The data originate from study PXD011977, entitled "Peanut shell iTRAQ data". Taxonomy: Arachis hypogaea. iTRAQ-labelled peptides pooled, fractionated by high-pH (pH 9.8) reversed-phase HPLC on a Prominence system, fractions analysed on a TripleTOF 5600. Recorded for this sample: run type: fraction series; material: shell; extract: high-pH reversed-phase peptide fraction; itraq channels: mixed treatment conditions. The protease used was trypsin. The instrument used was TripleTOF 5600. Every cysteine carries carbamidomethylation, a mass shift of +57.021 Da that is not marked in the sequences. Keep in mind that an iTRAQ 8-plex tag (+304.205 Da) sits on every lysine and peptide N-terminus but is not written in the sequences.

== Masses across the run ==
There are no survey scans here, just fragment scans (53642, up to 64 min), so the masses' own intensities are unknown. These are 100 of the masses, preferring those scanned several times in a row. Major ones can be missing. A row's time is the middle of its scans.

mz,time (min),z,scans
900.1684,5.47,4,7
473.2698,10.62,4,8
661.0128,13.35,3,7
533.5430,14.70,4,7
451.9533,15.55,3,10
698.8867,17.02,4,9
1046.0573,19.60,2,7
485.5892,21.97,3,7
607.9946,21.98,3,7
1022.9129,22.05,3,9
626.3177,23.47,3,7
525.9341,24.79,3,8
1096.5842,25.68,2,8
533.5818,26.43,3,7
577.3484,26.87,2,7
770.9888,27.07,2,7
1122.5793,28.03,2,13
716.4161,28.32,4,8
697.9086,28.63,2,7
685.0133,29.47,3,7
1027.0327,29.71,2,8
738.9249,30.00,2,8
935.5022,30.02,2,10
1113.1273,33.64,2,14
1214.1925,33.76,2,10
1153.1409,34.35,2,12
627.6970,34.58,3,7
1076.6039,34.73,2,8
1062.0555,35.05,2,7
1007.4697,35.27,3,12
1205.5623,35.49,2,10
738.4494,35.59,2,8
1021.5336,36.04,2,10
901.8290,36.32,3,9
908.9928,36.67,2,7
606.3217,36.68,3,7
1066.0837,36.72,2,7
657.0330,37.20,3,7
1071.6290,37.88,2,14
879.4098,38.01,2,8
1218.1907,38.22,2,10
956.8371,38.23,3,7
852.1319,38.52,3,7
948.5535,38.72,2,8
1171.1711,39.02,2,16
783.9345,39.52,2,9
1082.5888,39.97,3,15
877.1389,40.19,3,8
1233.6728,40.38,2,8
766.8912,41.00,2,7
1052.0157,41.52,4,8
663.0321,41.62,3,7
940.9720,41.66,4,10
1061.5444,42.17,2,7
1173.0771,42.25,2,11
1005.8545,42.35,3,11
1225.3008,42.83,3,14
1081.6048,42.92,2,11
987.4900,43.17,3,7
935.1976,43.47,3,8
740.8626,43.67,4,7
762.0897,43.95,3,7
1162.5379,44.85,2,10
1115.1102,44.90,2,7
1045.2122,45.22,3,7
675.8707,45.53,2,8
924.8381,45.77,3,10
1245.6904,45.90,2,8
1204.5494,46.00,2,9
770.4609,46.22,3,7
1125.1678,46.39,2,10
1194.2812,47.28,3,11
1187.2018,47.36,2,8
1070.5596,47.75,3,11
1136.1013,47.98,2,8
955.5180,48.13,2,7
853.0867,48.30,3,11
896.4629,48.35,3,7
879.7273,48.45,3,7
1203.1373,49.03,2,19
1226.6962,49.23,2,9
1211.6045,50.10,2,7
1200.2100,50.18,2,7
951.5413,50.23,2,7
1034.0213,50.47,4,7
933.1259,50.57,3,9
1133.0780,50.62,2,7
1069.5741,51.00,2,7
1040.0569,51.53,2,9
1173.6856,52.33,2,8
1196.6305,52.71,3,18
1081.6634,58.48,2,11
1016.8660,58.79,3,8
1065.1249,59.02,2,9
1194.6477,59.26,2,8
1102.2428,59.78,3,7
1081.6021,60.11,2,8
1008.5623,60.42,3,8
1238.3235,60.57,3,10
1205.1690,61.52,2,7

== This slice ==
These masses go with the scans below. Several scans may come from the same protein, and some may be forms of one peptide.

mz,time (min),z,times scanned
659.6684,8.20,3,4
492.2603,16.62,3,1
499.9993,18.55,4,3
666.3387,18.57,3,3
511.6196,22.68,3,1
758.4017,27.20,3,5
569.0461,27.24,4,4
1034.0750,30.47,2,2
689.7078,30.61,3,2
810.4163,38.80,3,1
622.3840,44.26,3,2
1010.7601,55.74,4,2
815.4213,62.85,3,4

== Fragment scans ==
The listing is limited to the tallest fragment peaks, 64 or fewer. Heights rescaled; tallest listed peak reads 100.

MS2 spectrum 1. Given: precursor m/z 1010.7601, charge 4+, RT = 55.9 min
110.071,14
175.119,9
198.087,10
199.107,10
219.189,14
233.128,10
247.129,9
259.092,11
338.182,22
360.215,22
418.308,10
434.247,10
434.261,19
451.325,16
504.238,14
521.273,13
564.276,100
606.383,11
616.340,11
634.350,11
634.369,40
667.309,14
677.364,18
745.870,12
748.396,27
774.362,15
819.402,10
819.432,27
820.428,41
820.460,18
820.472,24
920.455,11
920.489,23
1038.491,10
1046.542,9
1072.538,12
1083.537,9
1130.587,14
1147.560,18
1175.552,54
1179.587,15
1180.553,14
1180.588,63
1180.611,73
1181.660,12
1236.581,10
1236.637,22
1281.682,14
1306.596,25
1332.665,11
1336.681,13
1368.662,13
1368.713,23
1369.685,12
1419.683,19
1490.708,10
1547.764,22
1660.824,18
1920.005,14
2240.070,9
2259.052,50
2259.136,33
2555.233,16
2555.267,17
Sequences that fit: {"ESLWPELDQLLRDEDDVNTVSTPYTAAIPEYR": "99%"}
Ions assigned: y1 at 175.119 | internal-TP at 199.107 | y2 at 338.182 | b1 at 434.261 | y4 at 564.276 | a3 at 606.383 | b3 at 634.369 | y5 at 677.364 | y6 at 748.396 | y7 at 819.432 | b4 at 820.460 | y8 at 920.489 | b6 at 1046.542 | b15++ at 1072.538 | y9 at 1083.537 | b17++ at 1179.587 | y10 at 1180.611 | b18++ at 1236.637 | b20++ at 1336.681 | y12 at 1368.662 | b16 at 2259.136 | b19-H2O at 2555.267

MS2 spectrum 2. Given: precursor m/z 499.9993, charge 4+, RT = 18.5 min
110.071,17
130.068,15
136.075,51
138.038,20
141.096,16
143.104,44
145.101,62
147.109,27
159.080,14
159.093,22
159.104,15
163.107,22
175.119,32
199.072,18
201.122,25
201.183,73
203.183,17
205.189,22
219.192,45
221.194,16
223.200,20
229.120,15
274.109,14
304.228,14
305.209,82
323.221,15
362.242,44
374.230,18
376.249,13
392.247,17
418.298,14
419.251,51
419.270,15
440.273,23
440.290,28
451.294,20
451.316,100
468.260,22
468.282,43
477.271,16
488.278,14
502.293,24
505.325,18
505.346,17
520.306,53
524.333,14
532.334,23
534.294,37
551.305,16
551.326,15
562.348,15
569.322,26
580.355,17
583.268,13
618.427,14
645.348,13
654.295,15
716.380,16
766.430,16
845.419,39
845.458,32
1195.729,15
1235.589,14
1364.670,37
Sequences that fit: {"YTFEVESADAEK": "99%"}
Ions assigned: Imm-Y at 136.075 | intact tag at 305.209 | a1 at 440.273 | y1 at 451.316 | b1 at 468.282 | b2-H2O at 551.305 | y2-H2O at 562.348 | b2 at 569.322 | y2 at 580.355 | b3 at 716.380 | y4 at 766.430 | b4 at 845.419

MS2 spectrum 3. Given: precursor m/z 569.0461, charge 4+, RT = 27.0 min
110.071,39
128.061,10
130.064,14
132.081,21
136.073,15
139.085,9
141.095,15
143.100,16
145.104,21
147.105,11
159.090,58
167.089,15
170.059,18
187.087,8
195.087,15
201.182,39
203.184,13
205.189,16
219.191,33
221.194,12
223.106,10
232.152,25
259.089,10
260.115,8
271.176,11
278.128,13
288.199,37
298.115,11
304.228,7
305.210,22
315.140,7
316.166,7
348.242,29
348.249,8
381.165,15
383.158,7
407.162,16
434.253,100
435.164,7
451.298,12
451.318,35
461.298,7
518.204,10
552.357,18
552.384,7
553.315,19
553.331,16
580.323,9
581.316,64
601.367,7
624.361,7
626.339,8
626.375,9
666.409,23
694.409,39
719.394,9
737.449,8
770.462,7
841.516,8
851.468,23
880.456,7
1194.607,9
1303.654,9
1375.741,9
Sequences that fit: {"EFLWQEGHTAFATK": "99%"}
Ions assigned: Imm-H at 110.071 | Imm-W at 159.090 | intact tag at 305.210 | b1 at 434.253 | y1 at 451.318 | y2 at 552.357 | a2 at 553.331 | b2 at 581.316 | a3 at 666.409 | b3 at 694.409 | y4 at 770.462 | y5 at 841.516 | b7 at 1194.607 | y10-H2O at 1375.741

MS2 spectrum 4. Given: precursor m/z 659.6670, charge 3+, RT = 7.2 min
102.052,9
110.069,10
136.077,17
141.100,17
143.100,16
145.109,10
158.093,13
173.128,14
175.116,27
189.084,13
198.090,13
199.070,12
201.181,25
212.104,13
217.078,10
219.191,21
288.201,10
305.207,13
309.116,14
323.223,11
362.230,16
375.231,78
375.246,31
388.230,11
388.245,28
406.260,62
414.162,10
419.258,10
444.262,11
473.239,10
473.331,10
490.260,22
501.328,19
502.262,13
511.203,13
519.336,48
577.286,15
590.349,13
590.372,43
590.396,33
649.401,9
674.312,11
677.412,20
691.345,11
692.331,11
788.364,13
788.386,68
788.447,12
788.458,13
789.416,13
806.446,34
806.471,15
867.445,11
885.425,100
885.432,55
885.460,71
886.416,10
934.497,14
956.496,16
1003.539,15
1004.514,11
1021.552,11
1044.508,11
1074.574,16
Sequences that fit: {"TIASEQSAPPNSN[Deamidated]SIR": "99%"}
Ions assigned: y1-NH3 at 158.093 | y1 at 175.116 | internal-SE-CO at 189.084 | internal-SE-H2O at 199.070 | internal-SE at 217.078 | y2 at 288.201 | intact tag at 305.207 | y3 at 375.231 | b1 at 406.260 | y4-NH3 at 473.239 | y4 at 490.260 | b2-H2O at 501.328 | b2 at 519.336 | y5 at 577.286 | b3 at 590.372 | y6-NH3 at 674.312 | b4 at 677.412 | y6 at 691.345 | y7 at 788.386 | b5-H2O at 788.447 | b5 at 806.446 | y8-H2O at 867.445 | y8 at 885.432 | b6 at 934.497 | y9 at 956.496 | b7-H2O at 1003.539 | b7-NH3 at 1004.514 | b7 at 1021.552 | b8-H2O at 1074.574

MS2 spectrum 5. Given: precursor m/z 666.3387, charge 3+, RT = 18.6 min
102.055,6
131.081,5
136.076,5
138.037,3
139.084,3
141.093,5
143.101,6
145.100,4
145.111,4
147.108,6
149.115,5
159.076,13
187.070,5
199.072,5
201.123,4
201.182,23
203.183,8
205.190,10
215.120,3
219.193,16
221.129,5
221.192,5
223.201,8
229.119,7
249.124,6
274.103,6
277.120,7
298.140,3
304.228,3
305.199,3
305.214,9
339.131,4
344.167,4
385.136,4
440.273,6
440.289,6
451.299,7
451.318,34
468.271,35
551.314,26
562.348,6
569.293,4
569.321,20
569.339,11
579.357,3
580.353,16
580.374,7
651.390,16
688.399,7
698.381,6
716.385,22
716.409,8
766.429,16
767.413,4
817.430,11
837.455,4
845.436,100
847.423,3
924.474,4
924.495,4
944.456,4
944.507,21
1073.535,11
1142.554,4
Same neutral mass as scan 2, at another charge and at about the same time. The peaks in common include scan 2's b1, b2, b3, b4, y1, y2 and y4.
Sequences that fit: {"YTFEVESADAEK": "99%"}
Ions assigned: Imm-E at 102.055 | internal-SA-CO at 131.081 | Imm-Y at 136.076 | internal-SA at 159.076 | internal-AD at 187.070 | internal-EV-CO at 201.123 | internal-TF-CO at 221.129 | internal-EV at 229.119 | internal-TF at 249.124 | internal-SAD at 274.103 | a1 at 440.273 | y1 at 451.318 | b1 at 468.271 | b2-H2O at 551.314 | y2-H2O at 562.348 | b2 at 569.321 | y2 at 580.353 | y3 at 651.390 | a3 at 688.399 | b3-H2O at 698.381 | b3 at 716.385 | y4 at 766.429 | a4 at 817.430 | y5 at 837.455 | b4 at 845.436 | y6 at 924.495 | b5 at 944.507 | b6 at 1073.535 | b7-H2O at 1142.554

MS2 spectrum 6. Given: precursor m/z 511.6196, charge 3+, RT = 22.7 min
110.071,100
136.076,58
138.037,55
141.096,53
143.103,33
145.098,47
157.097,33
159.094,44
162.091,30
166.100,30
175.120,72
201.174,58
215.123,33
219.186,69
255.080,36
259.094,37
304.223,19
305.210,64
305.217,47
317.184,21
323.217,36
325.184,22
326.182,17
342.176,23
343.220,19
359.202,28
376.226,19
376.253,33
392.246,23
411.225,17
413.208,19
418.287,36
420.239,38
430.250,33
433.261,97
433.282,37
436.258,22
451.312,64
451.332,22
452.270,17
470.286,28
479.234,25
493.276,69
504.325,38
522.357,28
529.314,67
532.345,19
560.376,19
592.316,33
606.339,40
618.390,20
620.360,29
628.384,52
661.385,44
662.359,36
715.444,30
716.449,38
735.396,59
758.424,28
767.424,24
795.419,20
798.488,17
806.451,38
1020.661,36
Sequences that fit: {"MGIEAVVVAPSR": "99%"}
Ions assigned: y1 at 175.120 | intact tag at 305.217 | y3-NH3 at 342.176 | y3 at 359.202 | y4-NH3 at 413.208 | y4 at 430.250 | b1 at 436.258 | b2 at 493.276 | y5 at 529.314 | y6 at 628.384 | b4 at 735.396 | y8 at 798.488 | b5 at 806.451

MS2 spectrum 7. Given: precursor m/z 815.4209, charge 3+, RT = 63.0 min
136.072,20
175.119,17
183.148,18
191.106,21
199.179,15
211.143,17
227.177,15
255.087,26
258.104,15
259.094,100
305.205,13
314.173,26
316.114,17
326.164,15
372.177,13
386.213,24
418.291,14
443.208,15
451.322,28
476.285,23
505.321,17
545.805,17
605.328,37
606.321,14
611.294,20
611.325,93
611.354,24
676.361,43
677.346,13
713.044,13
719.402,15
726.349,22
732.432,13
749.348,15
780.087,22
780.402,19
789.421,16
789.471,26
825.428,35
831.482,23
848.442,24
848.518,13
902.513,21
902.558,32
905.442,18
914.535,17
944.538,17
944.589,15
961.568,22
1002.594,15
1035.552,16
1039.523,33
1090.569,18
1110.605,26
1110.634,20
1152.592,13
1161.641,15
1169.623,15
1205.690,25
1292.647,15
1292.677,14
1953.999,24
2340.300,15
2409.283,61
Sequences that fit: {"SIVDELEAMLDVVDPQPGGR": "99%"}
Ions assigned: y1 at 175.119 | internal-LEA at 314.173 | internal-ELE at 372.177 | y4 at 386.213 | b2 at 505.321 | y6 at 611.325 | y7 at 726.349 | y8 at 825.428 | b6 at 961.568 | y10 at 1039.523 | y11 at 1152.592 | b8 at 1161.641 | b9 at 1292.677

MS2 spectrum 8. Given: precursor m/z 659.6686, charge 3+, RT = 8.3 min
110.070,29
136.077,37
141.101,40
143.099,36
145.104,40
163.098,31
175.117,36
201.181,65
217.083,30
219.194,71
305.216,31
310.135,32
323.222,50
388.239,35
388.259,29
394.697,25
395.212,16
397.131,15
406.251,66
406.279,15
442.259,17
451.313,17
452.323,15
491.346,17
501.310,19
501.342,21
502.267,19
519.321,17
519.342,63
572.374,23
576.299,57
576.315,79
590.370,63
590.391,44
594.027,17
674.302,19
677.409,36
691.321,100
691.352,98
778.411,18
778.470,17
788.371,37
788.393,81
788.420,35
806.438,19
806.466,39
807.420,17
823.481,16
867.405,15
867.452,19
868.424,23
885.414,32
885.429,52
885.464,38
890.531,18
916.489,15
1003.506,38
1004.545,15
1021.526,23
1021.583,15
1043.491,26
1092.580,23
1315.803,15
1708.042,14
Same precursor as scan 4. A modification may sit on another residue here, which would move the fragments between the two sites. The peaks in common include that scan's b2, b4, y1, y7 and y8.
Sequences that fit: {"TIASEQSAPPN[Deamidated]SNSIR": "90%", "TIASEQSAPPNSN[Deamidated]SIR": "5%"}
Positional isomers that this scan does not fully resolve.
Ions assigned (top candidate): y1 at 175.117 | y7++ at 394.697 | a2 at 491.346 | b2-H2O at 501.342 | b2 at 519.342 | b3-H2O at 572.374 | y5 at 576.315 | b3 at 590.391 | y6-NH3 at 674.302 | b4 at 677.409 | y7 at 788.393 | b5 at 806.466 | y8-NH3 at 868.424 | y8 at 885.429 | b6-H2O at 916.489 | b8 at 1092.580

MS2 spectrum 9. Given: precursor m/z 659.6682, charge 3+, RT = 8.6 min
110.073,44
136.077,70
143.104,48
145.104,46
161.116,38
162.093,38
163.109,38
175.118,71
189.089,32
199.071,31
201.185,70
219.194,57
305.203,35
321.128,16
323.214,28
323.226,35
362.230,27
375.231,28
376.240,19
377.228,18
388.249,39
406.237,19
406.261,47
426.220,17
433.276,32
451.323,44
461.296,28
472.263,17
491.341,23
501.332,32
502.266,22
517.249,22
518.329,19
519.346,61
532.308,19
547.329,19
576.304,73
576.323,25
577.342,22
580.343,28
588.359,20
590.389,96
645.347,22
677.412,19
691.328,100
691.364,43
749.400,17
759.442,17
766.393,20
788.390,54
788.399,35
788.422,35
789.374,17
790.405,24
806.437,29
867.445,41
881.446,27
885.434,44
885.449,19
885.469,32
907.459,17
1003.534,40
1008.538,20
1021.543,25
The same precursor as scan 8 and at about the same time. The peaks in common include that scan's b2, b3, b4, y1, y5, y7 and y8.
Sequences that fit: {"TIASEQSAPPN[Deamidated]SNSIR": "90%", "TIASEQSAPPNSN[Deamidated]SIR": "10%"}
Positional isomers that this scan does not fully resolve.
Ions assigned (top candidate): y1 at 175.118 | y3 at 375.231 | b1 at 406.261 | a2 at 491.341 | b2-H2O at 501.332 | b2 at 519.346 | y5 at 576.304 | b3 at 590.389 | b4 at 677.412 | y6 at 691.328 | y7 at 788.390 | y8-H2O at 867.445 | y8 at 885.449 | b7-H2O at 1003.534 | b7 at 1021.543

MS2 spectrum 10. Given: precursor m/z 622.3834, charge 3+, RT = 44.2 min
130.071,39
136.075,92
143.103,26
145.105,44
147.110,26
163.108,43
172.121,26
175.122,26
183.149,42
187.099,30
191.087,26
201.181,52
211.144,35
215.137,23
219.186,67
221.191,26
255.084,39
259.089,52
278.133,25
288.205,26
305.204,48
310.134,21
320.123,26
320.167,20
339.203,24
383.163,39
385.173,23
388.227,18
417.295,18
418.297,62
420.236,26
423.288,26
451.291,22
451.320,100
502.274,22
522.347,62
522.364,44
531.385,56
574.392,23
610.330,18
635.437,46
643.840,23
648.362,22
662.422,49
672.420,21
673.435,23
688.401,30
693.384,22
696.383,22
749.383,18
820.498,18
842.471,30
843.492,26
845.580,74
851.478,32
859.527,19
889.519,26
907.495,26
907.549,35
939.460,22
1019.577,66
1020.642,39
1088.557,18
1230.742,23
Sequences that fit: {"LLMTSGLPLIAK": "99%"}
Ions assigned: b1 at 418.297 | y5++ at 423.288 | y1 at 451.320 | y2 at 522.347 | b2 at 531.385 | y3 at 635.437 | b3 at 662.422 | y5 at 845.580 | b6-H2O at 889.519 | b9 at 1230.742

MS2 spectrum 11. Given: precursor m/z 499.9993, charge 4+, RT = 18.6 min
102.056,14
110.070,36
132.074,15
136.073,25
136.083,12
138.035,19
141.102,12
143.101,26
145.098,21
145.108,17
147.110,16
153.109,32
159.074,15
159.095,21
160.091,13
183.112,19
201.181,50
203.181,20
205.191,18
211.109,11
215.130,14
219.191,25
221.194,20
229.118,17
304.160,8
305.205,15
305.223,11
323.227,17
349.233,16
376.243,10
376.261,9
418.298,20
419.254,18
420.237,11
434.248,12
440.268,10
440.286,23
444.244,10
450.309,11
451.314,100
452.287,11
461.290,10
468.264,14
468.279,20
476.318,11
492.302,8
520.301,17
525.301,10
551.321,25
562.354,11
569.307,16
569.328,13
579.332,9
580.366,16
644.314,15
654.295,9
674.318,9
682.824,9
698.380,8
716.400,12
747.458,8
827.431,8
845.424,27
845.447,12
Same precursor as scan 2 and at about the same time. The peaks in common include scan 2's b1, b2, y1 and y2.
Sequences that fit: {"YTFEVESADAEK": "99%"}
Ions assigned: Imm-E at 102.056 | a1 at 440.286 | y1 at 451.314 | b1 at 468.279 | b2-H2O at 551.321 | y2-H2O at 562.354 | b2 at 569.328 | y2 at 580.366 | b3-H2O at 698.380 | b3 at 716.400 | b4-H2O at 827.431 | b4 at 845.447

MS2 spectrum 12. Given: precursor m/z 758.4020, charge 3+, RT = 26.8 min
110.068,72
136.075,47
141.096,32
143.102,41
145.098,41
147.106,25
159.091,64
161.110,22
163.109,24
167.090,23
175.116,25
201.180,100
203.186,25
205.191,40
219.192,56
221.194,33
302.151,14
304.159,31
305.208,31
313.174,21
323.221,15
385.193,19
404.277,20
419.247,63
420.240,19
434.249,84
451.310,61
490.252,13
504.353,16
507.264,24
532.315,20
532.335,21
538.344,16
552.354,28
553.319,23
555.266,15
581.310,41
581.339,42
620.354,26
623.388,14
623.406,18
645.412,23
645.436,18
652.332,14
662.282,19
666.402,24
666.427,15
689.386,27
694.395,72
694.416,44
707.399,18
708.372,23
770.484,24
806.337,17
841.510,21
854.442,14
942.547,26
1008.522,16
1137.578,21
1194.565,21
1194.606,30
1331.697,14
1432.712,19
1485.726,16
The same neutral mass as scan 3, in a different charge state and at about the same time. Recurring here: scan 3's b1, b3, b7, y1 and y5.
Sequences that fit: {"EFLWQEGHTAFATK": "99%"}
Ions assigned: Imm-W at 159.091 | b1 at 434.249 | y1 at 451.310 | a2 at 553.319 | y3 at 623.406 | a3 at 666.402 | b3 at 694.416 | y4 at 770.484 | y5 at 841.510 | y6 at 942.547 | b6 at 1137.578 | b7 at 1194.606 | b9 at 1432.712 | b10-H2O at 1485.726

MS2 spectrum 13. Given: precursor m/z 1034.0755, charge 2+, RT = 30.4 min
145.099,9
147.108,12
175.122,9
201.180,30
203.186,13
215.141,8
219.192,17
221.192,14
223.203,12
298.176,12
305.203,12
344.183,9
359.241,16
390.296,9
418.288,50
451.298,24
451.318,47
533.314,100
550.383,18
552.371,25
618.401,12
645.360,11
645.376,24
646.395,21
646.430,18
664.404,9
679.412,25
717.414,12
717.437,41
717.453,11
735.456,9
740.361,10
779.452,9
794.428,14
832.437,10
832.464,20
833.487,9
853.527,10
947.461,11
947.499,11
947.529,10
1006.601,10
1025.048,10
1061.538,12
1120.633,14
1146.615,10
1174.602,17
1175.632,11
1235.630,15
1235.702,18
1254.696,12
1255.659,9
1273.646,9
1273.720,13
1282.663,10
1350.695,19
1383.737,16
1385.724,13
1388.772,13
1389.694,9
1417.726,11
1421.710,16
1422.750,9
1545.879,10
Sequences that fit: {"IDIAN[Deamidated]DNLVDEVK": "99%"}
Ions assigned: a1 at 390.296 | b1 at 418.288 | y1 at 451.318 | b2 at 533.314 | y2 at 550.383 | a3 at 618.401 | b3 at 646.395 | y3 at 679.412 | b4 at 717.437 | b5 at 832.464 | b6 at 947.499 | y6 at 1006.601 | prec-H2O++ at 1025.048 | b7 at 1061.538 | y7 at 1120.633 | a8 at 1146.615 | b8 at 1174.602 | y8 at 1235.702 | b9-H2O at 1255.659 | y9 at 1350.695 | y10 at 1421.710

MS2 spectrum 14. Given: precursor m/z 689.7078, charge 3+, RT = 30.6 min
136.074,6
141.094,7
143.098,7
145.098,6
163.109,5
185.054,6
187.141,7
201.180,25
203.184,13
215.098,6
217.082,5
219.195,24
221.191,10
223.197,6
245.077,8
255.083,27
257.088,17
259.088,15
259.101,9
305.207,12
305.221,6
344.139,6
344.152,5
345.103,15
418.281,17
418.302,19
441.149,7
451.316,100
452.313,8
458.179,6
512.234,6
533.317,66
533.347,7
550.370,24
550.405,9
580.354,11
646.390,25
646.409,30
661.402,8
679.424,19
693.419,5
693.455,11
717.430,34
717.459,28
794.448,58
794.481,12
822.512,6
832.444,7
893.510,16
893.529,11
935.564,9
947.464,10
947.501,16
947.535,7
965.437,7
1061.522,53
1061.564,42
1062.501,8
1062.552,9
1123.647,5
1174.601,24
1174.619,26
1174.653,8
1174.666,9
The same neutral mass as scan 13, in a different charge state and at about the same time. Shared peaks include that scan's b2, b3, b6, b7, b8, y1 and y3.
Sequences that fit: {"IDIAN[Deamidated]DNLVDEVK": "85%", "IDIANDN[Deamidated]LVDEVK": "10%"}
Positional isomers that this scan does not fully resolve.
Ions assigned (top candidate): internal-DE-CO at 217.082 | internal-DE at 245.077 | internal-N[Deamidated]DN at 345.103 | b1 at 418.302 | y1 at 451.316 | b2 at 533.317 | b3 at 646.409 | y3 at 679.424 | b4 at 717.459 | y4 at 794.448 | y5 at 893.529 | b6 at 947.501 | b7 at 1061.522 | b8 at 1174.619

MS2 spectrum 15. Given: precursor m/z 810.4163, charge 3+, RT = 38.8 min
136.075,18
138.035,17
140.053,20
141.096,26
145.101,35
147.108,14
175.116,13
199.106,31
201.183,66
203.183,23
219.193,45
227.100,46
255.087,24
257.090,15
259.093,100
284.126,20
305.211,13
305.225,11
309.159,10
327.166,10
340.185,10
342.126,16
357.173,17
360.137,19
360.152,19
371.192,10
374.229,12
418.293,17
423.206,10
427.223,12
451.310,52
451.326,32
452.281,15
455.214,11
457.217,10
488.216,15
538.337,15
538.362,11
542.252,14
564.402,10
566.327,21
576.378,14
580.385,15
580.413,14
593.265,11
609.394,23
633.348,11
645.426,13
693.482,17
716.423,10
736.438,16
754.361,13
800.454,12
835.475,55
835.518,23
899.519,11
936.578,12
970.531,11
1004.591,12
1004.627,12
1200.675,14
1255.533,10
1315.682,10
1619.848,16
Sequences that fit: unidentified

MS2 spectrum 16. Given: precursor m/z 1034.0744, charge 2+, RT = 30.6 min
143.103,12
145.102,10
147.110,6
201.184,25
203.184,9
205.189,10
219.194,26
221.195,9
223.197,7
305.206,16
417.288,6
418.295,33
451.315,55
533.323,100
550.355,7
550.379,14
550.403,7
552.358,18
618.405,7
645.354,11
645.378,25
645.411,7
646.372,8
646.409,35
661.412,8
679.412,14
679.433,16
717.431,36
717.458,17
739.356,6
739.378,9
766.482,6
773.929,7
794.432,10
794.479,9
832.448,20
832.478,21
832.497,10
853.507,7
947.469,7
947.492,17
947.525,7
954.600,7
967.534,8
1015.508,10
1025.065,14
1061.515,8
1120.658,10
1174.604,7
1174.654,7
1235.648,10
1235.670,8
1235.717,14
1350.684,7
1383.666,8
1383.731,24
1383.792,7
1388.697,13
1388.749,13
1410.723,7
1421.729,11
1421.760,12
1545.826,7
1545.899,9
The same precursor as scan 13 and at about the same time. Recurring here: scan 13's b6, b7, b8, y1, y2, y7, y9 and y10.
Sequences that fit: {"IDIAN[Deamidated]DNLVDEVK": "99%"}
Ions assigned: b1 at 418.295 | y1 at 451.315 | b2 at 533.323 | y2 at 550.379 | a3 at 618.405 | b3 at 646.409 | y3-H2O at 661.412 | y3 at 679.433 | b4 at 717.458 | b5 at 832.478 | b6 at 947.492 | prec-H2O++ at 1025.065 | b7 at 1061.515 | y7 at 1120.658 | b8 at 1174.604 | y8 at 1235.670 | y9 at 1350.684 | b10 at 1388.697 | y10 at 1421.729

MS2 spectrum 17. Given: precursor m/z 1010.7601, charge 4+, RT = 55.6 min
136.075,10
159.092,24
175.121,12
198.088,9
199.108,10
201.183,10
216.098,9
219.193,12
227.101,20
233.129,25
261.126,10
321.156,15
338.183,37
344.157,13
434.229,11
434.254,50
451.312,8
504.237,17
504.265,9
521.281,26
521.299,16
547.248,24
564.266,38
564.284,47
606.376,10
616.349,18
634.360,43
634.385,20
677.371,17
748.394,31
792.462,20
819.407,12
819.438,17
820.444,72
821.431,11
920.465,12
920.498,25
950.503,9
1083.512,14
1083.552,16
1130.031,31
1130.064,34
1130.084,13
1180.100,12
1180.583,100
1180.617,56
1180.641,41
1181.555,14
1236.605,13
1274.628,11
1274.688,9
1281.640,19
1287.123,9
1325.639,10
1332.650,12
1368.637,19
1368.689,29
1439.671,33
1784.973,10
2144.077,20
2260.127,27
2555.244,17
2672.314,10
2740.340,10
The same precursor as scan 1 and at about the same time. The peaks in common include that scan's y4, y5, y6, y7, y8, y9, y10 and y12.
Sequences that fit: {"ESLWPELDQLLRDEDDVNTVSTPYTAAIPEYR": "99%"}
Ions assigned: Imm-Y at 136.075 | Imm-W at 159.092 | y1 at 175.121 | internal-NT-H2O at 198.088 | internal-TP at 199.108 | internal-NT at 216.098 | internal-PE at 227.101 | y2-NH3 at 321.156 | y2 at 338.183 | b1 at 434.254 | b2 at 521.281 | y4-NH3 at 547.248 | y4 at 564.284 | a3 at 606.376 | b3-H2O at 616.349 | b3 at 634.360 | y5 at 677.371 | y6 at 748.394 | y7 at 819.438 | b4 at 820.444 | y8 at 920.498 | b13++ at 950.503 | y9 at 1083.552 | b16++ at 1130.064 | y10 at 1180.617 | b18++ at 1236.605 | y11 at 1281.640 | b19++ at 1287.123 | y12 at 1368.689 | b12 at 1784.973 | b15 at 2144.077 | b19-H2O at 2555.244 | b20 at 2672.314

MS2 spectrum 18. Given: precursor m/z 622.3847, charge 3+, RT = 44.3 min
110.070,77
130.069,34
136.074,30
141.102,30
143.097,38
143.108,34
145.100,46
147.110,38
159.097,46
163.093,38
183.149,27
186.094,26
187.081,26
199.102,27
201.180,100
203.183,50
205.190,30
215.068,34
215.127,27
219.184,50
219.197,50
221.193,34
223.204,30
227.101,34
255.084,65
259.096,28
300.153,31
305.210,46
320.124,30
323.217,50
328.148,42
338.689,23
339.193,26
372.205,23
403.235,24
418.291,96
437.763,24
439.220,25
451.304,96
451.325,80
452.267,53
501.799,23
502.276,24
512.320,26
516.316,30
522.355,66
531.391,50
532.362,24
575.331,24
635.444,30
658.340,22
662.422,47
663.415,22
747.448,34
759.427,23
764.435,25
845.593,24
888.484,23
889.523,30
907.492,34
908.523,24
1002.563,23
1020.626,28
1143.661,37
Same precursor as scan 10 and at about the same time. Recurring here: that scan's b1, b2, b3, y1, y2, y3 and y5.
Sequences that fit: {"LLMTSGLPLIAK": "99%"}
Ions assigned: b1 at 418.291 | y1 at 451.325 | y2 at 522.355 | b2 at 531.391 | y3 at 635.444 | b3 at 662.422 | y5 at 845.593 | b6-H2O at 889.523 | b7 at 1020.626

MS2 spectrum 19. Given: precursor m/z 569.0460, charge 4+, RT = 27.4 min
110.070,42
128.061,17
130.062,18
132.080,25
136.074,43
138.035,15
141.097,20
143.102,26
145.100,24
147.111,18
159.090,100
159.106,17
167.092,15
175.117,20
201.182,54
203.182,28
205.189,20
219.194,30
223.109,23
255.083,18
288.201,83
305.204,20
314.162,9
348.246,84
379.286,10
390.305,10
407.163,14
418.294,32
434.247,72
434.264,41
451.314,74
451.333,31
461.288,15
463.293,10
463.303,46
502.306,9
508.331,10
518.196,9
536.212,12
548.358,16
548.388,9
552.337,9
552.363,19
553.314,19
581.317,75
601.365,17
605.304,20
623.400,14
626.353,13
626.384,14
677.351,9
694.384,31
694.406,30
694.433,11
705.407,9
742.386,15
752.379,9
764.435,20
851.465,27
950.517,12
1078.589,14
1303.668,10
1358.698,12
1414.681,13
Same precursor as scan 3 and at about the same time. Recurring here: that scan's b1, b2, b3, y1 and y2.
Sequences that fit: {"EFLWQEGHTAFATK": "99%"}
Ions assigned: Imm-H at 110.070 | Imm-W at 159.090 | b1 at 434.247 | y1 at 451.314 | y2 at 552.363 | b2 at 581.317 | y3 at 623.400 | b3 at 694.406 | b10++ at 752.379 | b9-H2O at 1414.681

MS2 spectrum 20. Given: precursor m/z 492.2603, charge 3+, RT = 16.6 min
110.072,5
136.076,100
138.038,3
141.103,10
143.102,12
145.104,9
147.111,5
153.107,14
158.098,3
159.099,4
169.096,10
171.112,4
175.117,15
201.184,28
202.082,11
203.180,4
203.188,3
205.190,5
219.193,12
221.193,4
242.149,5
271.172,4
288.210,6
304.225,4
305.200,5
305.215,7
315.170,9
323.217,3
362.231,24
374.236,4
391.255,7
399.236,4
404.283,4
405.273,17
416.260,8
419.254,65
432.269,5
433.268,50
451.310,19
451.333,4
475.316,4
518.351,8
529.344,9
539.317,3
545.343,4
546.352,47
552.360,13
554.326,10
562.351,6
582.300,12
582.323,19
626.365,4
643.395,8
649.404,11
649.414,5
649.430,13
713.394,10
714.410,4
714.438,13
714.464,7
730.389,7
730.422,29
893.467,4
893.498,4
Sequences that fit: {"NYYSNLQIR": "99%"}
Ions assigned: Imm-Y at 136.076 | y1 at 175.117 | y2-NH3 at 271.172 | intact tag at 305.215 | a1 at 391.255 | y3-NH3 at 399.236 | y3 at 416.260 | b1 at 419.254 | y4 at 529.344 | a2 at 554.326 | b2 at 582.323 | y5-NH3 at 626.365 | y5 at 643.395 | y6-NH3 at 713.394 | y6 at 730.422 | y7 at 893.498

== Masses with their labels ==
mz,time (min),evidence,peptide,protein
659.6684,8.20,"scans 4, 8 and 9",TIASEQSAPPNSN[Deamidated]SIR,a variant or close relative of Peroxidase (A0A445DIR8)
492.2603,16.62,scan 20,NYYSNLQIR,a variant or close relative of Peroxidase (A0A445DIR8)
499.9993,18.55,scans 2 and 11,YTFEVESADAEK,BAG domain-containing protein (A0A445A6Q1)
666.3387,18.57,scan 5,YTFEVESADAEK,BAG domain-containing protein (A0A445A6Q1)
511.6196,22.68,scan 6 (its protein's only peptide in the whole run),MGIEAVVVAPSR,RNA helicase (A0A444Y1W4) (rests on one peptide)
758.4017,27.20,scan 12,EFLWQEGHTAFATK,proline--tRNA ligase (A0A444YJ19)
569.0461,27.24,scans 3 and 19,EFLWQEGHTAFATK,proline--tRNA ligase (A0A444YJ19)
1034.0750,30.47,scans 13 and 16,IDIAN[Deamidated]DNLVDEVK,proline--tRNA ligase (A0A444YJ19)
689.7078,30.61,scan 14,IDIAN[Deamidated]DNLVDEVK (site uncertain),proline--tRNA ligase (A0A444YJ19)
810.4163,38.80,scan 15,unknown,-
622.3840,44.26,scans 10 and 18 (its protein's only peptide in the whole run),LLMTSGLPLIAK,Amine oxidase domain-containing protein (A0A444YKG4) (rests on one peptide)
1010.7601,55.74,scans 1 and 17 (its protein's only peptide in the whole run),ESLWPELDQLLRDEDDVNTVSTPYTAAIPEYR,NADPH--cytochrome P450 reductase (A0A445C920) (rests on one peptide)
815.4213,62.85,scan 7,SIVDELEAMLDVVDPQPGGR,BAG domain-containing protein (A0A445A6Q1)

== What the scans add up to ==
- Scans 2, 5, 7 and 11: 2 peptides of BAG domain-containing protein (Ahy_B03g067376, A0A445A6Q1). These scans cover residues 192-203 and 377-396 of its 440 residues.
- Scans 3, 12, 13, 14, 16 and 19: 2 peptides of proline--tRNA ligase (Ahy_B06g080798, A0A444YJ19). These scans cover residues 179-192 and 417-429 of its 530 residues.
- Scans 4, 8, 9 and 20: 2 peptides of Peroxidase (Ahy_A04g020871, A0A445DIR8) or of its close relatives.